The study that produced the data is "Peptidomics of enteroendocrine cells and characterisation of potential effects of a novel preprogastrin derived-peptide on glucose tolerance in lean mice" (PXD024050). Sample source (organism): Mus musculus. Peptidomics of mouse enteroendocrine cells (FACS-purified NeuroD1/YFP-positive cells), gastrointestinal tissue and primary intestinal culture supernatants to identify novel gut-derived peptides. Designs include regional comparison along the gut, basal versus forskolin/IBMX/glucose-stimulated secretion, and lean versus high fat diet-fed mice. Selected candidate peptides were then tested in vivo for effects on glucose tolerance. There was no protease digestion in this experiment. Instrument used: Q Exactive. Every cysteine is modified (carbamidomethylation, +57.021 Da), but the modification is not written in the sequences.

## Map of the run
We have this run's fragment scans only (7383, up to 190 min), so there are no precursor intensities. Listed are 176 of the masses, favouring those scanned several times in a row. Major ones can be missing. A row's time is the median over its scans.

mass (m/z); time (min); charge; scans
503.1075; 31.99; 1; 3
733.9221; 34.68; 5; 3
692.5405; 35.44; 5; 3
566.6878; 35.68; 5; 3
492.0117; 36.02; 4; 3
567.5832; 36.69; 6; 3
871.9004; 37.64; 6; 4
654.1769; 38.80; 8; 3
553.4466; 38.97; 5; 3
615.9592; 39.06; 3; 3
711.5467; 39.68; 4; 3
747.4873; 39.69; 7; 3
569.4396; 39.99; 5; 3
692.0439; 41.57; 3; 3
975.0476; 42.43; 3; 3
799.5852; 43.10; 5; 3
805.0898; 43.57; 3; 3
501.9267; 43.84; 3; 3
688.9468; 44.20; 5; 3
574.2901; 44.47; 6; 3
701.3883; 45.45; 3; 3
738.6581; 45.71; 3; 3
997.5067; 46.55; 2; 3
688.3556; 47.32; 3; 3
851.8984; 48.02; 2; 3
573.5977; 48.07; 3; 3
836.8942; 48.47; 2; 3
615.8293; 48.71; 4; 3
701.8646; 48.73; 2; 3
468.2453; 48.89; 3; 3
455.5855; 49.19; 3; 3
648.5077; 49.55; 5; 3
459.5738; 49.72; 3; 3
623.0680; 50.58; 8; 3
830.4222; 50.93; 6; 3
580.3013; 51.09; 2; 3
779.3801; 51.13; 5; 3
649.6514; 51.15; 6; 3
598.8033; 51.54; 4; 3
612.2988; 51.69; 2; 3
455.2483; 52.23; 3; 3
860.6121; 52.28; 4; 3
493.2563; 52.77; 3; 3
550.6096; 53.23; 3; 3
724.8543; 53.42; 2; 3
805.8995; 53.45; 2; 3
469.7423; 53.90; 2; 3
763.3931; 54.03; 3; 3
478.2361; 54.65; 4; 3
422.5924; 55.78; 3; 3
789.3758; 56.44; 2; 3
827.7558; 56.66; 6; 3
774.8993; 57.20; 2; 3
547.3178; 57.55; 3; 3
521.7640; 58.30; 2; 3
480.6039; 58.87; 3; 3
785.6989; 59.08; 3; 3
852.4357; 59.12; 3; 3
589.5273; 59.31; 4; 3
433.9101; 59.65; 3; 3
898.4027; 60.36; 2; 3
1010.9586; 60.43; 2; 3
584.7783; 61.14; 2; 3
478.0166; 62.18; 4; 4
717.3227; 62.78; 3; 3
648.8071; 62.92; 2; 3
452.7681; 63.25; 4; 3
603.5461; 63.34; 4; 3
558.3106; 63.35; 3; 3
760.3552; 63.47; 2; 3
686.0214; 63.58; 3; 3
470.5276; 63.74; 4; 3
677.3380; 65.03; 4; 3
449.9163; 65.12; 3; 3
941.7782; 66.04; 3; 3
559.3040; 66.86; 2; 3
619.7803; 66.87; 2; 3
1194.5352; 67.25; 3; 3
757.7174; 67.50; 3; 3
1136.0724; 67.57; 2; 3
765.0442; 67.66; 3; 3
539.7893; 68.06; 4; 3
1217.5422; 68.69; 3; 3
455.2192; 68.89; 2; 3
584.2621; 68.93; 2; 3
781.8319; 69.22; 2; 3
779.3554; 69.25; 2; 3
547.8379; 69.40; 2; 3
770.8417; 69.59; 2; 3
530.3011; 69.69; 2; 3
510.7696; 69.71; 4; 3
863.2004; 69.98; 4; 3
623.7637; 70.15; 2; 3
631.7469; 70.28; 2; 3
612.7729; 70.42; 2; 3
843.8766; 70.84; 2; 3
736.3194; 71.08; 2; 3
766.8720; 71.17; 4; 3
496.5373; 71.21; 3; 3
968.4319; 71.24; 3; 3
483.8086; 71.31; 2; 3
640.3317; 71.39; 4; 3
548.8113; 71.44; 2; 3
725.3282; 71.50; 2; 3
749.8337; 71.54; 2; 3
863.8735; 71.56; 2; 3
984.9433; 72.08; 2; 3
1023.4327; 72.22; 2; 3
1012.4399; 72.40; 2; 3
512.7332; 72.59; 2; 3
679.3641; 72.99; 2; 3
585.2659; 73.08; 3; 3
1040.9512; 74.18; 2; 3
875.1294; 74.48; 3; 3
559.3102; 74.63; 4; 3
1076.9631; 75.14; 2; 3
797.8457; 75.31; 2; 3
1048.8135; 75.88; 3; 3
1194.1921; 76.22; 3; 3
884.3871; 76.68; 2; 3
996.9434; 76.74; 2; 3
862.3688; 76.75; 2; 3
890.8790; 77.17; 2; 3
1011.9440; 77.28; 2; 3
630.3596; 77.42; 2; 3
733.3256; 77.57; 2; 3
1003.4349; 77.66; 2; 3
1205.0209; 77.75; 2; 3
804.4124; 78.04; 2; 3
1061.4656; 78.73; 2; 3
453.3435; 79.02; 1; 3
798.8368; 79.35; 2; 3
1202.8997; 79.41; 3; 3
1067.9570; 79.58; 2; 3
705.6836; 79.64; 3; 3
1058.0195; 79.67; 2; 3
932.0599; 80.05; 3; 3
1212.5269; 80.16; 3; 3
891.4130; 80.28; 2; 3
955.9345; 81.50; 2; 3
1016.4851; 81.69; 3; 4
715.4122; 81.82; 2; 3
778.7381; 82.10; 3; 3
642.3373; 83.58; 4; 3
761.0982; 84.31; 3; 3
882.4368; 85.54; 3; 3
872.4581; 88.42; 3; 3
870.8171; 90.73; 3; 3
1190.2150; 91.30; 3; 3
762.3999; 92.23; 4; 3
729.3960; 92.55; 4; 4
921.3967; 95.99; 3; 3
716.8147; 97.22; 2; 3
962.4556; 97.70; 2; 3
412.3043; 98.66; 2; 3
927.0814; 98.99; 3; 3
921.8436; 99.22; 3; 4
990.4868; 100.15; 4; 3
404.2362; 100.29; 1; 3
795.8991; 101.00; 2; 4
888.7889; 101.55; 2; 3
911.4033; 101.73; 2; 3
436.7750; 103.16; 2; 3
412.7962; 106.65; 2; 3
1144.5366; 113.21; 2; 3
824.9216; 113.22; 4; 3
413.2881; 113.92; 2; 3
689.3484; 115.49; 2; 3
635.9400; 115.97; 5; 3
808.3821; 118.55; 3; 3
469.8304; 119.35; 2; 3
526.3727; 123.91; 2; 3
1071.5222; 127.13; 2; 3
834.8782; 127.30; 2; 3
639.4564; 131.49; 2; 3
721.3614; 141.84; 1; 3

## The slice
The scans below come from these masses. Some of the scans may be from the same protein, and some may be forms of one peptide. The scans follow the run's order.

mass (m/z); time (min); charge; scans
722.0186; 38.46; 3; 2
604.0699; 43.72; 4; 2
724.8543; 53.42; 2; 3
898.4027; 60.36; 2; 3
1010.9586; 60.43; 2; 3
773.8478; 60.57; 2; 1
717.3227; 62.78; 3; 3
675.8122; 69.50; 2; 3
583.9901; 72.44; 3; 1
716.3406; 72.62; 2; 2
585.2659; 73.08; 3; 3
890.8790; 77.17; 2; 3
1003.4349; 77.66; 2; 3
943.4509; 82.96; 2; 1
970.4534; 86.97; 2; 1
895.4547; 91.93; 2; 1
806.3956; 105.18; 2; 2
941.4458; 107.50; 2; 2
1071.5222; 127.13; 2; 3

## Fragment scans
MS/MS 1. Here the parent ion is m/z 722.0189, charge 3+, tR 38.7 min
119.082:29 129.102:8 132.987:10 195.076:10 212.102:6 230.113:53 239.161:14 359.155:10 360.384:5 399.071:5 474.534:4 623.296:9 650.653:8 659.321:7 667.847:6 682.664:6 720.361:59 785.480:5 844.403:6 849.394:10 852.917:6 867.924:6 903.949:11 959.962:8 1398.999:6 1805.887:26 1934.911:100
Candidate: TQETQELQKTQEPPSYEK (90%)
Protein: Interferon alpha-inducible protein 27-like protein 2B (Ifi27l2b, Q8VC49)
Peak annotations: y1-H2O at 129.102 | b2-H2O at 212.102 | b2 at 230.113 | b3 at 359.155 | y5 at 623.296 | y11-NH3++ at 659.321 | y6 at 720.361 | y14-NH3++ at 844.403 | y7 at 849.394 | y14++ at 852.917 | y15 at 1805.887 | y16 at 1934.911

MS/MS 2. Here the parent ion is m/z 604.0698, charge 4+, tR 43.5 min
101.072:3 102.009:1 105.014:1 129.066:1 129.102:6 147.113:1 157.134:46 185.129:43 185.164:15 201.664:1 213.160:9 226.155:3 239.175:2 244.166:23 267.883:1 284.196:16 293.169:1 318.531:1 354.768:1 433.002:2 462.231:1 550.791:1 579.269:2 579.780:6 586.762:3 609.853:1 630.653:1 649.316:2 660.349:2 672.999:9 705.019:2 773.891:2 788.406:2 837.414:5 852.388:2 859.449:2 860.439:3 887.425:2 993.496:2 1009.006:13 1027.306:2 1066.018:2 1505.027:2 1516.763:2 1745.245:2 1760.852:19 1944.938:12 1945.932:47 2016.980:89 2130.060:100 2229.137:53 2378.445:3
Candidate: ALVLAGQSQGKEDKEAQESSLPK (99%)
Protein: Gastric inhibitory polypeptide (Gip, P48756)
Peak annotations: Q immonium at 101.072 | int. AG at 129.066 | y1-H2O at 129.102 | y1 at 147.113 | a2 at 157.134 | b2 at 185.129 | int. LV-CO at 185.164 | int. LV at 213.160 | y2-H2O at 226.155 | y2 at 244.166 | b3 at 284.196 | y18+++ at 649.316 | y6 at 660.349 | y19+++ at 672.999 | y7 at 788.406 | y15++ at 837.414 | y8 at 859.449 | y19++ at 1009.006 | y16 at 1760.852 | y18 at 1945.932 | y19 at 2016.980 | y20 at 2130.060 | y21 at 2229.137

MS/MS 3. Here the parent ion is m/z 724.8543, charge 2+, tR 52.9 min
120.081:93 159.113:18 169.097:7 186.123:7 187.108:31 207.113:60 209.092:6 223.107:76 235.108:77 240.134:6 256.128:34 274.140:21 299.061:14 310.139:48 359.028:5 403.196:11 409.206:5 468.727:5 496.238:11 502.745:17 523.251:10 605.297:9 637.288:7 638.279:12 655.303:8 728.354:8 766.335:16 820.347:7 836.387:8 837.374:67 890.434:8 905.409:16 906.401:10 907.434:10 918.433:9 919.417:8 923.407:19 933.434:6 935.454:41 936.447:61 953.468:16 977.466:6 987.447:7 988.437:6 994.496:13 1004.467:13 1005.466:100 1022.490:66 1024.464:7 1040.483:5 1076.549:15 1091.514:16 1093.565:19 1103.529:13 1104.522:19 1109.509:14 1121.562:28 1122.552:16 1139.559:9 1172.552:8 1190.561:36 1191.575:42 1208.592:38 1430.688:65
Candidate: QPGKEDQAVSVSFG (85%)
Protein: Alpha-defensin 23 (Defa23, Q5G866) (or a close relative)
Peak annotations: F immonium at 120.081 | int. VS-CO at 159.113 | int. VS-H2O at 169.097 | int. GK at 186.123 | int. VS at 187.108 | int. SF-CO at 207.113 | b2-NH3 at 209.092 | y2 at 223.107 | int. SF at 235.108 | int. SVS-H2O at 256.128 | int. SVS at 274.140 | y3 at 310.139 | y4 at 409.206 | b9-NH3++ at 468.727 | y5 at 496.238 | b5-NH3 at 523.251 | b12-NH3++ at 605.297 | b6-H2O at 637.288 | b6-NH3 at 638.279 | b6 at 655.303 | b7-NH3 at 766.335 | b8-H2O at 836.387 | b8-NH3 at 837.374 | b9-H2O at 935.454 | b9-NH3 at 936.447 | b9 at 953.468 | b10-H2O at 1022.490 | b11-H2O at 1121.562 | b11-NH3 at 1122.552 | b11 at 1139.559 | b12-H2O at 1208.592

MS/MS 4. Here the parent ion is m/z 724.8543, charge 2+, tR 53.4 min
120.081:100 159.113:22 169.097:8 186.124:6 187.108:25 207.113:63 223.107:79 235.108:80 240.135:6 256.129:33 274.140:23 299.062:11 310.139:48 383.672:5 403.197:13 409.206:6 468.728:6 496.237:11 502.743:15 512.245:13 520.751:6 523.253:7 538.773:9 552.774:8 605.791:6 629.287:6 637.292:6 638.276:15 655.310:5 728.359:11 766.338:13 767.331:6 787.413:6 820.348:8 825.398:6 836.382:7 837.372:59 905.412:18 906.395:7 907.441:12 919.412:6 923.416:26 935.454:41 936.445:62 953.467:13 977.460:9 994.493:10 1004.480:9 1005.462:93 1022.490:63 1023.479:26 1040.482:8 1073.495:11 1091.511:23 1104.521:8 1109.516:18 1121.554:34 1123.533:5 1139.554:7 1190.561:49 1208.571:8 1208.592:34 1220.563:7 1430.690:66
Same precursor as scan 3. Shared peaks include that scan's b6, b9, b11, y2, y3, y4 and y5.
Candidate: QPGKEDQAVSVSFG (85%)
Protein: Alpha-defensin 23 (Defa23, Q5G866) (or a close relative)
Peak annotations: F immonium at 120.081 | int. VS-CO at 159.113 | int. VS-H2O at 169.097 | int. GK at 186.124 | int. VS at 187.108 | int. SF-CO at 207.113 | y2 at 223.107 | int. SF at 235.108 | int. SVS-H2O at 256.129 | int. SVS at 274.140 | y3 at 310.139 | b7-NH3++ at 383.672 | y4 at 409.206 | b9-NH3++ at 468.728 | y5 at 496.237 | b10-NH3++ at 512.245 | b10++ at 520.751 | b5-NH3 at 523.253 | b6-H2O at 637.292 | b6-NH3 at 638.276 | b6 at 655.310 | b7-NH3 at 766.338 | b8-H2O at 836.382 | b8-NH3 at 837.372 | b9-H2O at 935.454 | b9-NH3 at 936.445 | b9 at 953.467 | b10-H2O at 1022.490 | b10-NH3 at 1023.479 | b10 at 1040.482 | b11-H2O at 1121.554 | b11 at 1139.554 | b12-H2O at 1208.592

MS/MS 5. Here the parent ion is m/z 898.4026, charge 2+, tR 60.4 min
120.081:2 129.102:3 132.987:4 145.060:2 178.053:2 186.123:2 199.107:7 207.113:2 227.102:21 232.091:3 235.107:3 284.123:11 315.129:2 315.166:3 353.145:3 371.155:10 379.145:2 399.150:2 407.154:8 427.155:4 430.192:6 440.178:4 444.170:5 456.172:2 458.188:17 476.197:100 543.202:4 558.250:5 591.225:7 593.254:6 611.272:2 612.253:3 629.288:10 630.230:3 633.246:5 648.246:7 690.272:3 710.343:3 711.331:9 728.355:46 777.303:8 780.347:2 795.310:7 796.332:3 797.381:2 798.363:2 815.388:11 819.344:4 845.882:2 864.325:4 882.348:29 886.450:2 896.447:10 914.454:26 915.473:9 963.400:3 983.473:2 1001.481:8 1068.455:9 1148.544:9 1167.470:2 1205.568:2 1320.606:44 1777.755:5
Candidate: GKEDQAVSVSFGDPEGSS (99%)
Protein: Alpha-defensin 23 (Defa23, Q5G866) (or a close relative)
Peak annotations: F immonium at 120.081 | int. GS at 145.060 | b2 at 186.123 | int. PE-CO at 199.107 | int. SF-CO at 207.113 | int. PE at 227.102 | y3-H2O at 232.091 | int. SF at 235.107 | int. PEG at 284.123 | int. DQA at 315.129 | b3 at 315.166 | int. PEGS at 371.155 | y4 at 379.145 | int. GDPE at 399.150 | int. SFGD at 407.154 | b4 at 430.192 | int. EDQA at 444.170 | y5-H2O at 458.188 | y5 at 476.197 | b5 at 558.250 | y6 at 591.225 | b6-H2O at 611.272 | b6 at 629.288 | y7-H2O at 630.230 | y7 at 648.246 | b7-H2O at 710.343 | b7-NH3 at 711.331 | b7 at 728.355 | y8-H2O at 777.303 | y8 at 795.310 | b8-H2O at 797.381 | b8-NH3 at 798.363 | b8 at 815.388 | b17++ at 845.882 | y9 at 882.348 | b9-H2O at 896.447 | b9 at 914.454 | y10-H2O at 963.400 | b10-H2O at 983.473 | b10 at 1001.481 | y11 at 1068.455 | b12 at 1205.568 | b13 at 1320.606

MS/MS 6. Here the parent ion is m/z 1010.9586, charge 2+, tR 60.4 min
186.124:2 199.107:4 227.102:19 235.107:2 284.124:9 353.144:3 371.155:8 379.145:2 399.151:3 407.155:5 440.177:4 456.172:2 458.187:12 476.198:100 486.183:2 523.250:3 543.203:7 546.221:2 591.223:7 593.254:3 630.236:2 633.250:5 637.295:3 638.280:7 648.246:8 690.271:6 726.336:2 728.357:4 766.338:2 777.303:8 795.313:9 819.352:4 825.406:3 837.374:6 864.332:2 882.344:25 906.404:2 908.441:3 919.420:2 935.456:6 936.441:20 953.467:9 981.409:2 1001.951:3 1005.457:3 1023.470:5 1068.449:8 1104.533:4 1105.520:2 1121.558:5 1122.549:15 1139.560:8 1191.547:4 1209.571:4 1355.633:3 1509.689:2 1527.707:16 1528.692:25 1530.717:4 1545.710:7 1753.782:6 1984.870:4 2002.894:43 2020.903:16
Compared with scan 5, this peptide measures about 225.11 Da heavier. Recurring here: that scan's y4, y5, y6, y7, y8, y9 and y11. Moved by the same mass: that scan's b7 to 953.467 (b9 here), b9 to 1139.560 (b11 here), b13 to 1545.710 (b15 here).
Candidate: QPGKEDQAVSVSFGDPEGSS (90%)
Protein: Alpha-defensin 23 (Defa23, Q5G866) (or a close relative)
Peak annotations: int. GK at 186.124 | int. PE-CO at 199.107 | int. PE at 227.102 | int. SF at 235.107 | int. PEG at 284.124 | int. PEGS at 371.155 | y4 at 379.145 | int. GDPE at 399.151 | int. SFGD at 407.155 | y5-H2O at 458.187 | y5 at 476.198 | b5-NH3 at 523.250 | y6 at 591.223 | y7-H2O at 630.236 | b6-H2O at 637.295 | b6-NH3 at 638.280 | y7 at 648.246 | b7-NH3 at 766.338 | y8-H2O at 777.303 | y8 at 795.313 | b8-NH3 at 837.374 | y9-H2O at 864.332 | y9 at 882.344 | b18-NH3++ at 906.404 | b9-H2O at 935.456 | b9-NH3 at 936.441 | b9 at 953.467 | y10 at 981.409 | precursor-H2O++ at 1001.951 | b10-NH3 at 1023.470 | y11 at 1068.449 | b11-H2O at 1121.558 | b11-NH3 at 1122.549 | b11 at 1139.560 | b12-NH3 at 1209.571 | b15-H2O at 1527.707 | b15-NH3 at 1528.692 | b15 at 1545.710 | b17-H2O at 1753.782 | precursor at 2020.903

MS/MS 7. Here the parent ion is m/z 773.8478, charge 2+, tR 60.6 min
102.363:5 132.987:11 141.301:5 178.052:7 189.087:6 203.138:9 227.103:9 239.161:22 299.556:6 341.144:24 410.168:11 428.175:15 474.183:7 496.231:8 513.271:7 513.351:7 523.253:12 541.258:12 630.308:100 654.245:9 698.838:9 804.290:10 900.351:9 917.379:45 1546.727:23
Candidate: SEQDTENIPENSLA (60%)
Protein: Secretin (Sct, Q08535), if the peptide is right
Peak annotations: a2 at 189.087 | y2 at 203.138 | int. PE at 227.103 | int. PEN at 341.144 | int. PENS at 428.175 | int. EQDT at 474.183 | int. PENSL at 541.258 | y6 at 630.308 | b7 at 804.290 | b8-NH3 at 900.351 | b8 at 917.379

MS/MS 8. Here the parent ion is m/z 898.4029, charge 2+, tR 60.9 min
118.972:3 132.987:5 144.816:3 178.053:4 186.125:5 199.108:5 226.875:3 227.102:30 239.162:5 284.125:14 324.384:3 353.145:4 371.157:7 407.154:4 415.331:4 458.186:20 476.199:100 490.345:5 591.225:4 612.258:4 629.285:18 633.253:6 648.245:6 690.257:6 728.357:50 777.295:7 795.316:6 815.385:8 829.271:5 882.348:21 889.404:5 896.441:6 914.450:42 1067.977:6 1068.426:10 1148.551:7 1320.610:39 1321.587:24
Same precursor as scan 5. Shared peaks include that scan's b8, b9, b13, y5, y6, y7, y8 and y9.
Candidate: GKEDQAVSVSFGDPEGSS (99%)
Protein: Alpha-defensin 23 (Defa23, Q5G866) (or a close relative)
Peak annotations: b2 at 186.125 | int. PE-CO at 199.108 | int. PE at 227.102 | int. PEG at 284.125 | int. PEGS at 371.157 | int. SFGD at 407.154 | y5-H2O at 458.186 | y5 at 476.199 | y6 at 591.225 | b6-NH3 at 612.258 | b6 at 629.285 | y7 at 648.245 | b7 at 728.357 | y8-H2O at 777.295 | y8 at 795.316 | b8 at 815.385 | y9 at 882.348 | precursor-H2O++ at 889.404 | b9-H2O at 896.441 | b9 at 914.450 | b11 at 1148.551 | b13 at 1320.610

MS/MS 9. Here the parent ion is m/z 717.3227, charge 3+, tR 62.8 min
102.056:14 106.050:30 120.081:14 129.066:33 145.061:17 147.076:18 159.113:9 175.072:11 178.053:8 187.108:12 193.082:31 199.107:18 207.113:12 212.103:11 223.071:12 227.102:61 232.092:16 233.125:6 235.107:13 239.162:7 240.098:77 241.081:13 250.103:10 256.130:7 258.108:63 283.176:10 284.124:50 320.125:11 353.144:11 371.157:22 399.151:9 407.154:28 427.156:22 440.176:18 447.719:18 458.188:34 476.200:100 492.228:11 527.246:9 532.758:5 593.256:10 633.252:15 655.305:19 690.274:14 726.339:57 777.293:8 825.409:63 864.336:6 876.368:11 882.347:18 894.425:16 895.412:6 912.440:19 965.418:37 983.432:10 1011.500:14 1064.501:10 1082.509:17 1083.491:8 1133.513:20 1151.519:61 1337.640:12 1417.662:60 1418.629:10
Relative to scan 6, the neutral mass is about 129.04 Da heavier. Recurring here: scan 6's y5 and y9. Shifted by that mass: scan 6's b9 to 1082.509 (b10 here).
Candidate: EQPGKEDQAVSVSFGDPEGSS (90%)
Protein: Alpha-defensin 23 (Defa23, Q5G866) (or a close relative)
Peak annotations: a1 at 102.056 | y1 at 106.050 | F immonium at 120.081 | int. GS at 145.061 | int. VS-CO at 159.113 | y2-H2O at 175.072 | int. VS at 187.108 | y2 at 193.082 | int. PE-CO at 199.107 | int. SF-CO at 207.113 | int. PE at 227.102 | y3-H2O at 232.092 | int. SF at 235.107 | b2-H2O at 240.098 | b2-NH3 at 241.081 | y3 at 250.103 | b2 at 258.108 | int. PGK at 283.176 | int. PEG at 284.124 | int. FGD at 320.125 | int. PEGS at 371.157 | int. GDPE at 399.151 | int. SFGD at 407.154 | y5-H2O at 458.188 | y5 at 476.200 | b9++ at 492.228 | int. PGKED at 527.246 | b10-H2O++ at 532.758 | int. PGKEDQ at 655.305 | y9-H2O at 864.336 | y9 at 882.347 | b10-H2O at 1064.501 | b10 at 1082.509 | b13-H2O at 1337.640

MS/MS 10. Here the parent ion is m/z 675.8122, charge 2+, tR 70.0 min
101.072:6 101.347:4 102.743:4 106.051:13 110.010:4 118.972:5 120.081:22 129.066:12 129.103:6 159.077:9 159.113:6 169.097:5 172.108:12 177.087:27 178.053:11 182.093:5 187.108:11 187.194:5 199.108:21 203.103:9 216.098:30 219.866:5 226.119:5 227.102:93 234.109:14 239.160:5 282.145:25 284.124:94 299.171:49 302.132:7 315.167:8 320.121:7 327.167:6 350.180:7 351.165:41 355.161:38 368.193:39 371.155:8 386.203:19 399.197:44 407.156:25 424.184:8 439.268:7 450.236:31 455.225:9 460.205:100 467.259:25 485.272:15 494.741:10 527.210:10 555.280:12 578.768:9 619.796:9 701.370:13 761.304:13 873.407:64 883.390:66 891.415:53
Candidate: QAVSVSFGDPEGAS (90%); or QAVSVSFGDPEGSA (10%)
The fragments do not clearly separate these candidates.
Protein: Alpha-defensin 24 (Defa24, Q5G865)
Peak annotations under the best match: a1 at 101.072 | y1 at 106.051 | F immonium at 120.081 | int. GA at 129.066 | y2-H2O at 159.077 | int. VS-CO at 159.113 | int. VS-H2O at 169.097 | a2 at 172.108 | y2 at 177.087 | b2-H2O at 182.093 | int. VS at 187.108 | int. PE-CO at 199.108 | y3-H2O at 216.098 | int. PE at 227.102 | y3 at 234.109 | b3-NH3 at 282.145 | int. PEG at 284.124 | b3 at 299.171 | int. PEGA at 355.161 | b4-H2O at 368.193 | b4 at 386.203 | int. SFGD at 407.156 | y5 at 460.205 | b5-H2O at 467.259 | b5 at 485.272 | b6-NH3 at 555.280 | b7-H2O at 701.370 | y8-H2O at 761.304 | b9-H2O at 873.407 | b9 at 891.415

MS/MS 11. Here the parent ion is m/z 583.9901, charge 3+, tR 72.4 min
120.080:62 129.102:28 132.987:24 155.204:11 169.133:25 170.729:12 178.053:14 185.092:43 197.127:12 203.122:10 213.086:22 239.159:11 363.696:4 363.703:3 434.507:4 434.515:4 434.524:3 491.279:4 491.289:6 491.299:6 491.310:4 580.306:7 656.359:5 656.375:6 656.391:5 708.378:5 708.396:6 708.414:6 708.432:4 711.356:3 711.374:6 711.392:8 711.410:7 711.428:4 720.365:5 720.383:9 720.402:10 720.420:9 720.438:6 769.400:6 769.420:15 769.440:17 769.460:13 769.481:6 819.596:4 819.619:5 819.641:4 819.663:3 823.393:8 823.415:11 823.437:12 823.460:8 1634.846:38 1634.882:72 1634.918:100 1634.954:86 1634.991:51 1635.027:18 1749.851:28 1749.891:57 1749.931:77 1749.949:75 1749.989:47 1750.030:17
Candidate: DPVQKLFVDKIREY (90%)
Protein: ATP synthase peripheral stalk subunit F6, mitochondrial (Atp5pf, P97450)
Peak annotations: F immonium at 120.080 | a2 at 185.092 | b2 at 213.086 | y4 at 580.306 | y5 at 708.396 | y11-NH3++ at 711.392 | b12-H2O++ at 711.410 | b12++ at 720.420 | y12++ at 769.440 | y6 at 823.437 | y13 at 1634.918 | precursor at 1749.949

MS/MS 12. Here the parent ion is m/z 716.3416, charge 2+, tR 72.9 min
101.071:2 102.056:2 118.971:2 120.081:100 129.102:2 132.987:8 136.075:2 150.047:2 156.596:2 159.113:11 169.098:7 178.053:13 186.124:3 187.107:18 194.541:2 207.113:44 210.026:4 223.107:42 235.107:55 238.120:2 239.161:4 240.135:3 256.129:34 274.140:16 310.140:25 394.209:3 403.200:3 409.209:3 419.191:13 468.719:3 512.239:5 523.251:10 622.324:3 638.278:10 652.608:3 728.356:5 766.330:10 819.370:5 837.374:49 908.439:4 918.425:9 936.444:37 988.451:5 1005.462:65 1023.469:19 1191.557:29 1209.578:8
Compared with scan 3, this peptide measures about 17.03 Da lighter. The peaks in common include scan 3's y2, y3 and y4. Moved by the same mass: that scan's b6 to 638.278, b9 to 936.444.
Candidate: [Gln->pyro-Glu]-QPGKEDQAVSVSFG (99%)
Protein: Alpha-defensin 23 (Defa23, Q5G866) (or a close relative)
Peak annotations: Q immonium at 101.071 | E immonium at 102.056 | F immonium at 120.081 | int. VS-CO at 159.113 | int. VS-H2O at 169.098 | int. GK at 186.124 | int. VS at 187.107 | int. SF-CO at 207.113 | y2 at 223.107 | int. SF at 235.107 | a3 at 238.120 | int. SVS-H2O at 256.129 | int. SVS at 274.140 | y3 at 310.140 | b4 at 394.209 | y4 at 409.209 | b8++ at 419.191 | b9++ at 468.719 | b10++ at 512.239 | b5 at 523.251 | b6 at 638.278 | b7 at 766.330 | b8-H2O at 819.370 | b8 at 837.374 | b9-H2O at 918.425 | b9 at 936.444 | b10-H2O at 1005.462 | b10 at 1023.469 | b12-H2O at 1191.557 | b12 at 1209.578

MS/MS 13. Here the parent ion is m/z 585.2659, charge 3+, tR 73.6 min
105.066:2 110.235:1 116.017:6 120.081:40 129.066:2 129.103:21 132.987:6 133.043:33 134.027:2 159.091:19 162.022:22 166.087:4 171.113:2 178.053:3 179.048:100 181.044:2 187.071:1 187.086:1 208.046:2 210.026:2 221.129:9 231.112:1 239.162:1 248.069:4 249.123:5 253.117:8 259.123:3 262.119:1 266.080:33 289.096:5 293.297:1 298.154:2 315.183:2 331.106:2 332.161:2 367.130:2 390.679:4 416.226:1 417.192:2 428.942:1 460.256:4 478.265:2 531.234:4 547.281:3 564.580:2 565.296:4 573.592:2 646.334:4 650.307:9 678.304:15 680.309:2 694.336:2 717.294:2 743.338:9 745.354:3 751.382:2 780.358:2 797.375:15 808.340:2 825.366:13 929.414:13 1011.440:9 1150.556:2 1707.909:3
Candidate: AGCKNFFWKTFTSC (99%)
Protein: Somatostatin (Sst, P60041)
Peak annotations: F immonium at 120.081 | b2 at 129.066 | C(cam) immonium at 133.043 | W immonium at 159.091 | y1 at 179.048 | int. TF-CO at 221.129 | int. TF-H2O at 231.112 | y2-H2O at 248.069 | int. TF at 249.123 | int. NF at 262.119 | y2 at 266.080 | b3 at 289.096 | int. WK at 315.183 | y3 at 367.130 | int. WKT at 416.226 | b4 at 417.192 | int. KTFT at 478.265 | b5 at 531.234 | a6 at 650.307 | b6 at 678.304 | b11++ at 694.336 | y6 at 743.338 | a7 at 797.375 | b7-NH3 at 808.340 | b7 at 825.366 | y7 at 929.414 | b8 at 1011.440

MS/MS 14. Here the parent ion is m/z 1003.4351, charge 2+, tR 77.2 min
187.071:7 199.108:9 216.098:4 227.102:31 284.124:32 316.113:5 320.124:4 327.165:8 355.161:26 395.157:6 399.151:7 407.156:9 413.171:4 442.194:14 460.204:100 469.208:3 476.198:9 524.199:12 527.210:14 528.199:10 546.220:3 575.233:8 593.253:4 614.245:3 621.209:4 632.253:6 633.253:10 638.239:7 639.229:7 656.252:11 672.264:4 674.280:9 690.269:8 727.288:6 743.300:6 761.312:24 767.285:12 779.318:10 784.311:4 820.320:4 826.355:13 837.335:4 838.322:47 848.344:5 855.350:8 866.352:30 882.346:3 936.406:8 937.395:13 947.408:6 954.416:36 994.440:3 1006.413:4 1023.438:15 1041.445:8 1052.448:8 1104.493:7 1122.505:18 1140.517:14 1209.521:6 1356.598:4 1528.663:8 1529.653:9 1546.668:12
Against scan 10, the neutral mass is about 655.25 Da heavier. Recurring here: scan 10's y5. Shifted by that mass: that scan's b3 to 954.416 (b9 here), b4 to 1041.445 (b10 here), b5 to 1140.517 (b11 here), b9 to 1546.668 (b15 here).
Candidate: QPGEEDQAVSVSFGDPEGAS (85%); or QPGEEDQAVSVSFGDPEGSA (15%)
The fragments do not clearly separate these candidates.
Protein: Alpha-defensin 24 (Defa24, Q5G865)
Peak annotations under the best match: int. GE at 187.071 | int. PE-CO at 199.108 | y3-H2O at 216.098 | int. PE at 227.102 | int. PGE at 284.124 | int. GEE at 316.113 | int. FGD at 320.124 | int. PEGA at 355.161 | b4-NH3 at 395.157 | int. GDPE at 399.151 | int. SFGD at 407.156 | y5-H2O at 442.194 | y5 at 460.204 | b5-NH3 at 524.199 | y6 at 575.233 | y7-H2O at 614.245 | y7 at 632.253 | b6-H2O at 638.239 | b6-NH3 at 639.229 | b6 at 656.252 | y8-H2O at 761.312 | b7-NH3 at 767.285 | y8 at 779.318 | b7 at 784.311 | b8-H2O at 837.335 | b8-NH3 at 838.322 | y9-H2O at 848.344 | b8 at 855.350 | y9 at 866.352 | b9-H2O at 936.406 | b9-NH3 at 937.395 | y10-H2O at 947.408 | b9 at 954.416 | precursor-H2O++ at 994.440 | b10-H2O at 1023.438 | b10 at 1041.445 | y11 at 1052.448 | b11-H2O at 1122.505 | b11 at 1140.517 | b13-H2O at 1356.598 | b15-H2O at 1528.663 | b15-NH3 at 1529.653 | b15 at 1546.668

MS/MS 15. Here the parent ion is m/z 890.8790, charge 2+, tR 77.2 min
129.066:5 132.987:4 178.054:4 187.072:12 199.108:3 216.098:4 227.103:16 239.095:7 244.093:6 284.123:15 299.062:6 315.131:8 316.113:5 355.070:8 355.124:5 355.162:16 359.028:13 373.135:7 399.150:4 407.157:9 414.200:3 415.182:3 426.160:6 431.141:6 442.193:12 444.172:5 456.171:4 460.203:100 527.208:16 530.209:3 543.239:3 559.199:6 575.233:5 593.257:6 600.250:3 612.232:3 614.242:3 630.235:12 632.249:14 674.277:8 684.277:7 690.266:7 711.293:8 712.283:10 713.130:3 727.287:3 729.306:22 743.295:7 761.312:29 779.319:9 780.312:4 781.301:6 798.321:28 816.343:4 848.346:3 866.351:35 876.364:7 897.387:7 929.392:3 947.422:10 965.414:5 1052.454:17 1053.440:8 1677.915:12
Relative to scan 14, this peptide measures about 225.11 Da lighter. Shared peaks include that scan's y5, y6, y7, y8, y9 and y11. Moved by the same mass: scan 14's b6 to 431.141 (b4 here), b7 to 559.199 (b5 here), b8 to 630.235 (b6 here), b9 to 729.306 (b7 here), b10 to 816.343 (b8 here).
Candidate: GEEDQAVSVSFGDPEGAS (90%); or GEEDQAVSVSFGDPEGSA (10%)
The fragments do not clearly separate these candidates.
Protein: Alpha-defensin 24 (Defa24, Q5G865)
Peak annotations under the best match: int. GA at 129.066 | b2 at 187.072 | int. PE-CO at 199.108 | y3-H2O at 216.098 | int. PE at 227.103 | int. DQ at 244.093 | int. PEG at 284.123 | int. DQA at 315.131 | b3 at 316.113 | int. EDQ-H2O at 355.124 | int. PEGA at 355.162 | int. EDQ at 373.135 | int. GDPE at 399.150 | int. SFGD at 407.157 | int. DQAV at 414.200 | b4 at 431.141 | y5-H2O at 442.193 | int. EDQA at 444.172 | y5 at 460.203 | b5 at 559.199 | y6 at 575.233 | b6-H2O at 612.232 | y7-H2O at 614.242 | b6 at 630.235 | y7 at 632.249 | b7-H2O at 711.293 | b7-NH3 at 712.283 | b7 at 729.306 | y8-H2O at 761.312 | y8 at 779.319 | b8-H2O at 798.321 | b8 at 816.343 | y9-H2O at 848.346 | y9 at 866.351 | b9-H2O at 897.387 | y10-H2O at 947.422 | y10 at 965.414 | y11 at 1052.454

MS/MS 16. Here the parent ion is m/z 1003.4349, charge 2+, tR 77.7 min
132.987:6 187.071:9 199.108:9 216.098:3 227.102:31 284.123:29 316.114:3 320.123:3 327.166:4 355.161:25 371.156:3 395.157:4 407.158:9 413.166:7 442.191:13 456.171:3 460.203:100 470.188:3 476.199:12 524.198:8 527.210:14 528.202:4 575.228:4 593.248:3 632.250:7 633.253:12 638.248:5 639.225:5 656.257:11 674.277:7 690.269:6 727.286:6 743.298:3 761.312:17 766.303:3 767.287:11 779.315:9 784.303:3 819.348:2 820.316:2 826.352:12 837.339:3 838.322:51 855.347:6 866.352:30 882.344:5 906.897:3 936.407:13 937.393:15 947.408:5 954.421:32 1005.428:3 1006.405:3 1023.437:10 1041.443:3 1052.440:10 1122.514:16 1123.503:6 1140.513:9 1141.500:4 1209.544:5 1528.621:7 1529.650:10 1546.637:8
The same precursor as scan 14. The peaks in common include that scan's b11, b15, y5, y6, y7, y8, y9 and y11.
Candidate: QPGEEDQAVSVSFGDPEGAS (80%); or QPGEEDQAVSVSFGDPEGSA (20%)
The fragments do not clearly separate these candidates.
Protein: Alpha-defensin 24 (Defa24, Q5G865), if the peptide is right
Peak annotations under the best match: int. GE at 187.071 | int. PE-CO at 199.108 | y3-H2O at 216.098 | int. PE at 227.102 | int. PGE at 284.123 | int. GEE at 316.114 | int. FGD at 320.123 | int. PEGA at 355.161 | b4-NH3 at 395.157 | int. SFGD at 407.158 | int. PGEE at 413.166 | y5-H2O at 442.191 | y5 at 460.203 | b5-NH3 at 524.198 | y6 at 575.228 | y7 at 632.250 | b6-H2O at 638.248 | b6-NH3 at 639.225 | b6 at 656.257 | y8-H2O at 761.312 | b7-H2O at 766.303 | b7-NH3 at 767.287 | y8 at 779.315 | b7 at 784.303 | b8-H2O at 837.339 | b8-NH3 at 838.322 | b8 at 855.347 | y9 at 866.352 | b9-H2O at 936.407 | b9-NH3 at 937.393 | y10-H2O at 947.408 | b9 at 954.421 | b10-H2O at 1023.437 | b10 at 1041.443 | y11 at 1052.440 | b11-H2O at 1122.514 | b11-NH3 at 1123.503 | b11 at 1140.513 | b12-H2O at 1209.544 | b15-NH3 at 1529.650 | b15 at 1546.637

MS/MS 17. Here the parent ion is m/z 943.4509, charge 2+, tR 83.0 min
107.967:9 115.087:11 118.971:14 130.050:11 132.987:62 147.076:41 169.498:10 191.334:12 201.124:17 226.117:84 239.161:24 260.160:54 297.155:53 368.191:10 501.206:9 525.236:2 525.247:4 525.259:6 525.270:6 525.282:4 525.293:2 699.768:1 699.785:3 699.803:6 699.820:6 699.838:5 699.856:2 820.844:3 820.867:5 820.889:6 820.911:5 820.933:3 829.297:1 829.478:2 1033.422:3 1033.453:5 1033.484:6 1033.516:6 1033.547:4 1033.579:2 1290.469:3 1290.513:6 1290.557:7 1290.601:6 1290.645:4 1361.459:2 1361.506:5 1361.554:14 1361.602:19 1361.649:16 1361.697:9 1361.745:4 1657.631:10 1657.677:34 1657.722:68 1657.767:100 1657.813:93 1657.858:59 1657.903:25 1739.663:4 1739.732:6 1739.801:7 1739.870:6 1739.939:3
Candidate: DLPQAAEQDEMRLELQ (85%)
Protein: Somatostatin (Sst, P60041)
Peak annotations: y1-NH3 at 130.050 | y1 at 147.076 | a2 at 201.124 | y2 at 260.160 | int. PQA at 297.155 | int. PQAA at 368.191 | b5 at 525.270 | y14-NH3++ at 820.889 | y8 at 1033.484 | y10 at 1290.601 | y11 at 1361.649 | y14 at 1657.767 | b15 at 1739.801

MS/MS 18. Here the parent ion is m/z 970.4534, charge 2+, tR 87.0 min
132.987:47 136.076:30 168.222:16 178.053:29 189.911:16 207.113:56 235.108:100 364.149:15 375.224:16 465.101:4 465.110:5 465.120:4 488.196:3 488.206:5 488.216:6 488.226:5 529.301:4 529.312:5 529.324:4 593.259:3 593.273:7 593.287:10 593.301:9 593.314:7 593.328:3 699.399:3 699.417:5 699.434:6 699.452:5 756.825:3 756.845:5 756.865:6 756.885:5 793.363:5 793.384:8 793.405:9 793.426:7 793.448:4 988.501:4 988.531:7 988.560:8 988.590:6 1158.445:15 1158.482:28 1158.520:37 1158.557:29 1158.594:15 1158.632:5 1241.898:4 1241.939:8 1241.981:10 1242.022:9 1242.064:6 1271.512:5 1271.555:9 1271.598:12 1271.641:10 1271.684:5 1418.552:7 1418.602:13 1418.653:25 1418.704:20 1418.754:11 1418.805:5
Candidate: YAEGTFISDYSIAM[Oxidation]DKI (99%)
Protein: Gastric inhibitory polypeptide (Gip, P48756)
Peak annotations: Y immonium at 136.076 | a2 at 207.113 | b2 at 235.108 | b3 at 364.149 | y3 at 375.224 | y5-CH4SO at 529.301 | y5 at 593.301 | y7 at 793.405 | y10 at 1158.520 | y11 at 1271.598 | b13 at 1418.653 | y12 at 1418.704

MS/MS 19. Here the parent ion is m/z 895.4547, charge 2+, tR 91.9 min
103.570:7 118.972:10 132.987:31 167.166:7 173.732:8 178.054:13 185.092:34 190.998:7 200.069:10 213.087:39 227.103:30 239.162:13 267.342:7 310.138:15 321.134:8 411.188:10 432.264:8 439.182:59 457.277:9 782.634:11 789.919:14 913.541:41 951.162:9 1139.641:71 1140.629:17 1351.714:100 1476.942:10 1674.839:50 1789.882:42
Candidate: DPPEPDPEPLTAVLSGR (90%)
Protein: Cadherin-related family member 2 (Cdhr2, E9Q7P9)
Peak annotations: a2 at 185.092 | b2 at 213.087 | int. PE at 227.103 | b3 at 310.138 | a4 at 411.188 | y4 at 432.264 | b4 at 439.182 | y9++ at 457.277 | y9 at 913.541 | y11 at 1139.641 | y13 at 1351.714 | y16 at 1674.839 | precursor at 1789.882

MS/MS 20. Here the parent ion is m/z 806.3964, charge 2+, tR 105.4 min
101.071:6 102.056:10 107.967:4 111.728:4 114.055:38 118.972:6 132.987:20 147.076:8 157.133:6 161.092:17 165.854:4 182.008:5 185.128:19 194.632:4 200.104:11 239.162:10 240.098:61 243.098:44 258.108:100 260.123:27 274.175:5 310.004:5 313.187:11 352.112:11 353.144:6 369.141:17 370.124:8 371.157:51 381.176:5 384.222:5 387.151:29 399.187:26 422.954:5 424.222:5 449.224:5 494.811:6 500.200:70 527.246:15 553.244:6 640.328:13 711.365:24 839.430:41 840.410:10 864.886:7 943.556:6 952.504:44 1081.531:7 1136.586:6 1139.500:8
Candidate: [Acetyl]-AEQEPTAEQLAQIAA (99%)
Protein: Rho GDP-dissociation inhibitor 1 (Arhgdia, Q99PT1)
Peak annotations: Q immonium at 101.071 | E immonium at 102.056 | b1 at 114.055 | y2 at 161.092 | b2 at 243.098 | y3 at 274.175 | int. QLA at 313.187 | b3-H2O at 353.144 | int. EQE-H2O at 369.141 | b3 at 371.157 | y4-H2O at 384.222 | int. EQE at 387.151 | int. EPTA at 399.187 | b4 at 500.200 | int. PTAEQ at 527.246 | int. PTAEQL at 640.328

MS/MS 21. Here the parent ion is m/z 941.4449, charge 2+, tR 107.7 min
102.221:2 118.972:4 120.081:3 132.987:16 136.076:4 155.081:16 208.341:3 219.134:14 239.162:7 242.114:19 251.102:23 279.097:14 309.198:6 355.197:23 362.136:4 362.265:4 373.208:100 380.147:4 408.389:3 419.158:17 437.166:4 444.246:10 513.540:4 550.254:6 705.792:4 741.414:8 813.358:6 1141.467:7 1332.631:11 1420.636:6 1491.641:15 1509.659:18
Candidate: DYTGLFFCHPLSAPGSL (99%)
Protein: Cadherin-17 (Cdh17, Q9R100)
Peak annotations: F immonium at 120.081 | Y immonium at 136.076 | int. PG at 155.081 | y2 at 219.134 | int. PGS at 242.114 | a2 at 251.102 | b2 at 279.097 | y4-H2O at 355.197 | b3-H2O at 362.136 | y4 at 373.208 | b3 at 380.147 | b4-H2O at 419.158 | b4 at 437.166 | y5 at 444.246 | b5 at 550.254 | y8 at 741.414 | b9 at 1141.467 | y12 at 1332.631 | b12-H2O at 1420.636 | b13 at 1509.659

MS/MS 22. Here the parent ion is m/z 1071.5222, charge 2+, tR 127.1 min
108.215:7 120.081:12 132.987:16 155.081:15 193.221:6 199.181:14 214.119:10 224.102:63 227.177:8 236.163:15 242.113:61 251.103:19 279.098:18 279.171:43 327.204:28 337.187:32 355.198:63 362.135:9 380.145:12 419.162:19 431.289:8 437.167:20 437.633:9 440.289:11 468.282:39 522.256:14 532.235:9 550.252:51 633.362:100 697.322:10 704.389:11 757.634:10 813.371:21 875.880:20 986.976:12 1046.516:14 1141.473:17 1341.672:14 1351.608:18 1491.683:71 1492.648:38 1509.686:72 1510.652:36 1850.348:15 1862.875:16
Relative to scan 21, the neutral mass is about 260.15 Da heavier. The peaks in common include that scan's b2, b3, b4, b5, b9 and b13. Moved by the same mass: scan 21's y4 to 633.362 (y6 here), y5 to 704.389 (y7 here).
Candidate: DYTGLFFCHPLSAPGSLIF (99%)
Protein: Cadherin-17 (Cdh17, Q9R100)
Peak annotations: F immonium at 120.081 | int. PG at 155.081 | int. LI-CO at 199.181 | int. PGS-H2O at 224.102 | int. LI at 227.177 | int. PGS at 242.113 | a2 at 251.103 | b2 at 279.098 | y2 at 279.171 | int. PGSL at 355.198 | b3-H2O at 362.135 | b3 at 380.145 | b4-H2O at 419.162 | b4 at 437.167 | int. PGSLI at 468.282 | a5 at 522.256 | b5-H2O at 532.235 | b5 at 550.252 | y6 at 633.362 | b6 at 697.322 | y7 at 704.389 | b9 at 1141.473 | b11 at 1351.608 | b13-H2O at 1491.683 | b13 at 1509.686

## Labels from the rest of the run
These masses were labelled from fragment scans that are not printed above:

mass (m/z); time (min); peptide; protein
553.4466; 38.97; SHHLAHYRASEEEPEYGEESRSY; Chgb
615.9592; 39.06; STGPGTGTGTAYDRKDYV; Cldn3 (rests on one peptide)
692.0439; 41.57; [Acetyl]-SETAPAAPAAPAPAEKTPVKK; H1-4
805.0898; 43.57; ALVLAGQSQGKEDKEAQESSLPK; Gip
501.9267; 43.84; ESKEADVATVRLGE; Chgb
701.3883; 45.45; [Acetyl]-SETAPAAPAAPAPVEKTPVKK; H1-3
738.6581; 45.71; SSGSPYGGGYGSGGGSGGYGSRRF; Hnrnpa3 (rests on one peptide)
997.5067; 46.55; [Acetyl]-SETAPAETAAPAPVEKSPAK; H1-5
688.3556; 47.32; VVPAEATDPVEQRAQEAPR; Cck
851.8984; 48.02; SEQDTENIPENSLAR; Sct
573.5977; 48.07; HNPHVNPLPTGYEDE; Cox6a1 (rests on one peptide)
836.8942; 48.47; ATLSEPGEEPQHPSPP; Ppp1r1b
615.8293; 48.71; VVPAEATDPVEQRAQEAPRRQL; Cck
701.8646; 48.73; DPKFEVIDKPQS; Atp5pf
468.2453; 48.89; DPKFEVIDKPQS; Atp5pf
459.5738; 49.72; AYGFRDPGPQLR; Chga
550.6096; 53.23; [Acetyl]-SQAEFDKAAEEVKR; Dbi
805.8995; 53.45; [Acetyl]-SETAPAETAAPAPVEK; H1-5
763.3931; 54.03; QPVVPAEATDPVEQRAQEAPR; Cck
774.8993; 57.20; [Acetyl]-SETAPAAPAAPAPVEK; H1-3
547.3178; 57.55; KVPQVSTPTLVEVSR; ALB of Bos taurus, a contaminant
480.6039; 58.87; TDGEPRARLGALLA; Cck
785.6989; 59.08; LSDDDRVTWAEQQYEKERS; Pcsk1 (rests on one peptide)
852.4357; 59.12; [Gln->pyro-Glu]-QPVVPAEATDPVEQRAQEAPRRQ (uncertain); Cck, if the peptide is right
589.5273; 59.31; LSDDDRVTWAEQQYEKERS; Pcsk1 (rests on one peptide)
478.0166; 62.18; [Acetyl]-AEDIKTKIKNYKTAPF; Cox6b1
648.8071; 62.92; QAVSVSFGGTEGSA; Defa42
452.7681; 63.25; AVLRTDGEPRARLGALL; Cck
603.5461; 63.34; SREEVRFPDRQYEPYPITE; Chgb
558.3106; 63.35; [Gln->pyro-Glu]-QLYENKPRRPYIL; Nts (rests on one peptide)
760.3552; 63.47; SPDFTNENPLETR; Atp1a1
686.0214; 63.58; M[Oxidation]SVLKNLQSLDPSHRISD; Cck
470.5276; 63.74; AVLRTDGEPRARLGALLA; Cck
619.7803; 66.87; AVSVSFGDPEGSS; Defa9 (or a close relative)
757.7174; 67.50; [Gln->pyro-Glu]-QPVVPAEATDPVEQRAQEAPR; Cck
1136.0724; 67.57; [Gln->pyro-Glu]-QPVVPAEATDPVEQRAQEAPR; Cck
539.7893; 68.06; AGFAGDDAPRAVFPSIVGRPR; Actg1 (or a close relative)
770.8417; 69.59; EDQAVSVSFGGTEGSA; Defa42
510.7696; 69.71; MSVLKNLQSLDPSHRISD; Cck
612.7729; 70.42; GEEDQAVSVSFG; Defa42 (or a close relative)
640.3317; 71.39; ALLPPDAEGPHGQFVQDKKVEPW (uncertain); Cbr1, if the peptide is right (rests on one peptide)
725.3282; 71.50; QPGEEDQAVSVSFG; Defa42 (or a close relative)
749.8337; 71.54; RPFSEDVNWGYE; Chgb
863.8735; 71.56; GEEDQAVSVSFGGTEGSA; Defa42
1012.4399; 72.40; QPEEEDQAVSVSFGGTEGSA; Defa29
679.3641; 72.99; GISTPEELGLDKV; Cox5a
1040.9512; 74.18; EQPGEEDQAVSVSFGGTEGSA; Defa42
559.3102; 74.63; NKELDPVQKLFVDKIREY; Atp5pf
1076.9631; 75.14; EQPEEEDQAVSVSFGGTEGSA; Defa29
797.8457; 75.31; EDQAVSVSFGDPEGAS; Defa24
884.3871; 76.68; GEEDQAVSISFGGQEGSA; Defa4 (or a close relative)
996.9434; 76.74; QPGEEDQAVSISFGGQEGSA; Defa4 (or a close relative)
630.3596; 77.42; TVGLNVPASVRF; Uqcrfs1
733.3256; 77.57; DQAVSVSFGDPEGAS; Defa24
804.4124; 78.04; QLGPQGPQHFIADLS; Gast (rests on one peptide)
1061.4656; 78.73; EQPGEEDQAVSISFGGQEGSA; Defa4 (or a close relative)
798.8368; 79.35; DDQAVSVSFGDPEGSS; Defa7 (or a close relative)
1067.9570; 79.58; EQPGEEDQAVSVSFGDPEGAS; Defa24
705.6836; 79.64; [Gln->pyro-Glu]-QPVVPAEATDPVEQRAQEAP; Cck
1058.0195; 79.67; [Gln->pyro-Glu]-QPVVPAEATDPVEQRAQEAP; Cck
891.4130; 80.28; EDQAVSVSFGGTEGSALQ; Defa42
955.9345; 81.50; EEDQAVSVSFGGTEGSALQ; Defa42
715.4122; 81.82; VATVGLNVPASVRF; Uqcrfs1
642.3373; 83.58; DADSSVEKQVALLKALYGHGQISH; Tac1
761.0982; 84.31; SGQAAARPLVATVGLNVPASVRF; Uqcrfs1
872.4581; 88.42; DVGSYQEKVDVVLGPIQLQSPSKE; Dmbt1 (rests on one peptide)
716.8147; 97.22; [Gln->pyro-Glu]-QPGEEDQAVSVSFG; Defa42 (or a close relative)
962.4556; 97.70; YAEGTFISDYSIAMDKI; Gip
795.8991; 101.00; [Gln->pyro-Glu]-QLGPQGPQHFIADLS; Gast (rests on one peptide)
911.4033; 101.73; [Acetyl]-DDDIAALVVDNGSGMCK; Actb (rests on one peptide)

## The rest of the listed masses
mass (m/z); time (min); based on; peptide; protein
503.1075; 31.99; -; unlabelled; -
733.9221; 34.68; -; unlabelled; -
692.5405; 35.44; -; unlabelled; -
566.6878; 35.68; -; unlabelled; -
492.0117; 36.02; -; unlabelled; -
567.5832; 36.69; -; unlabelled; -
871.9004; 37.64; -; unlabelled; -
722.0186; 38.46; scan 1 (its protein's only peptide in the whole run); TQETQELQKTQEPPSYEK; Ifi27l2b (rests on one peptide)
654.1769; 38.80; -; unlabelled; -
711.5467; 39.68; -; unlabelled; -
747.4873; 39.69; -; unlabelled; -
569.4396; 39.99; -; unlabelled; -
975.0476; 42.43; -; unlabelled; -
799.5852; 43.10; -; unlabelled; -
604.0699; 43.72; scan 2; ALVLAGQSQGKEDKEAQESSLPK; Gip
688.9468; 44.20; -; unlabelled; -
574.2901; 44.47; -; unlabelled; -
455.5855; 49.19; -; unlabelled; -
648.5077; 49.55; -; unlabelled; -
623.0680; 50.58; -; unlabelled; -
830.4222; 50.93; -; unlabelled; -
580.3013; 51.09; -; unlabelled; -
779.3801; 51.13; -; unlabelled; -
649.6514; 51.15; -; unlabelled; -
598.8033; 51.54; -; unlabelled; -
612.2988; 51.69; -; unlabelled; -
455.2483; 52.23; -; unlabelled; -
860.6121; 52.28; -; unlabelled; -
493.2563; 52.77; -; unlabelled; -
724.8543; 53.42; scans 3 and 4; QPGKEDQAVSVSFG; Defa23 (or a close relative)
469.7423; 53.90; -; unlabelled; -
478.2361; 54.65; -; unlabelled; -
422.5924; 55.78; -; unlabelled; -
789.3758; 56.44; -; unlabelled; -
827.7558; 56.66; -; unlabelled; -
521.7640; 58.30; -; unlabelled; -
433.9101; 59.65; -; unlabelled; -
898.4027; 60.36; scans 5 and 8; GKEDQAVSVSFGDPEGSS; Defa23 (or a close relative)
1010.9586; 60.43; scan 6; QPGKEDQAVSVSFGDPEGSS; Defa23 (or a close relative)
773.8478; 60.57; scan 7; SEQDTENIPENSLA (uncertain); Sct, if the peptide is right
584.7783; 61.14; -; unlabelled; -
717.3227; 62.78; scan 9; EQPGKEDQAVSVSFGDPEGSS; Defa23 (or a close relative)
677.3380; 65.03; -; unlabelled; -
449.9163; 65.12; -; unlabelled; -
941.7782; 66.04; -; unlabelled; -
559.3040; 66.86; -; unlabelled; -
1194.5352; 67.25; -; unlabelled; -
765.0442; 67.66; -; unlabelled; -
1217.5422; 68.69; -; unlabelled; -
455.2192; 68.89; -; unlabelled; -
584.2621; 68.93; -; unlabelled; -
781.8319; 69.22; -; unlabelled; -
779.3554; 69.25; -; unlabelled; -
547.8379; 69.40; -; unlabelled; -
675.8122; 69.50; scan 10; QAVSVSFGDPEGAS; Defa24
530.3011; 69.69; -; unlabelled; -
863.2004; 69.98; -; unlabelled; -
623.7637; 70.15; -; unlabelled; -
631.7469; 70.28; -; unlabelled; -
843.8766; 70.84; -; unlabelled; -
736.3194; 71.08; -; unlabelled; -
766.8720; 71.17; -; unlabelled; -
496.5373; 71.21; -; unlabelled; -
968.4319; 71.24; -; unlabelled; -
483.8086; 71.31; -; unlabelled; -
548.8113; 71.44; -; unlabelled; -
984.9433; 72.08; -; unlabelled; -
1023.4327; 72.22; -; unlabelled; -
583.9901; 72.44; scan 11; DPVQKLFVDKIREY; Atp5pf
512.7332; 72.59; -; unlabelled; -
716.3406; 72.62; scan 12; [Gln->pyro-Glu]-QPGKEDQAVSVSFG; Defa23 (or a close relative)
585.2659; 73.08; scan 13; AGCKNFFWKTFTSC; Sst
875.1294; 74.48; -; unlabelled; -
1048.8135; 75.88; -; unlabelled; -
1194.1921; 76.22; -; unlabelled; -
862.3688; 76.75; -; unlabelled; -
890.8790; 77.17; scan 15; GEEDQAVSVSFGDPEGAS; Defa24
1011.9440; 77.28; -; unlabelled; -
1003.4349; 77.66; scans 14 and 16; QPGEEDQAVSVSFGDPEGAS; Defa24
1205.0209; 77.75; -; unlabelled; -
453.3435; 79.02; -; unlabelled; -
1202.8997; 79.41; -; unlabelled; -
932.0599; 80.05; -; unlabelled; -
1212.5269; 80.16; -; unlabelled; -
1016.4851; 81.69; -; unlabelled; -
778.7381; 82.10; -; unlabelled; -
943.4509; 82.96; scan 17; DLPQAAEQDEMRLELQ; Sst
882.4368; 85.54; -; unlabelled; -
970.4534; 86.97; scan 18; YAEGTFISDYSIAM[Oxidation]DKI; Gip
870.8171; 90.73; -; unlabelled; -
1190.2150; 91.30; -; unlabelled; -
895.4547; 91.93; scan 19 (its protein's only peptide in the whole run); DPPEPDPEPLTAVLSGR; Cdhr2 (rests on one peptide)
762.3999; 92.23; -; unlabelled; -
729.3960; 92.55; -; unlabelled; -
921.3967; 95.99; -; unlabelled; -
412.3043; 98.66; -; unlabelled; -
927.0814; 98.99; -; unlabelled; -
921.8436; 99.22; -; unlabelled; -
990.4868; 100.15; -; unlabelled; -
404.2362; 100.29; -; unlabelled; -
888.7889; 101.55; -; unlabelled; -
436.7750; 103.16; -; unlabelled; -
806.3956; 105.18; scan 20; [Acetyl]-AEQEPTAEQLAQIAA; Arhgdia
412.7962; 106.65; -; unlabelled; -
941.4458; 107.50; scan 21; DYTGLFFCHPLSAPGSL; Cdh17
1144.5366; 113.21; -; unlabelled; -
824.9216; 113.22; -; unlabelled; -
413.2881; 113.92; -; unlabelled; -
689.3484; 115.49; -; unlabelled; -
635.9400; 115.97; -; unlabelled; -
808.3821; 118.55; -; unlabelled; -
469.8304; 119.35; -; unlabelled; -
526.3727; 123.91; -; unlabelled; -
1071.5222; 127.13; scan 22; DYTGLFFCHPLSAPGSLIF; Cdh17
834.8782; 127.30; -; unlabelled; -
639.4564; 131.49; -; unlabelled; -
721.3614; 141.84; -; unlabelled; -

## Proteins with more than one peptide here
- Scans 2 and 18: 2 peptides of Gastric inhibitory polypeptide (Gip, P48756). These scans cover residues 44-60 and 90-112 of its 144 residues.
- Scans 3, 4, 5, 6, 8, 9 and 12: 4 peptides of Alpha-defensin 23 (Defa23, Q5G866). These scans cover residues 33-53 of its 93 residues. Each could also come from a close relative.
- Scans 10, 14 and 15: 3 peptides of Alpha-defensin 24 (Defa24, Q5G865). These scans cover residues 34-53 of its 93 residues. Scan 16 may belong here too.
- Scans 13 and 17: 2 peptides of Somatostatin (Sst, P60041). These scans cover residues 72-87 and 103-116 of its 116 residues.
- Scans 21 and 22: 2 peptides of Cadherin-17 (Cdh17, Q9R100). These scans cover residues 669-687 of its 827 residues.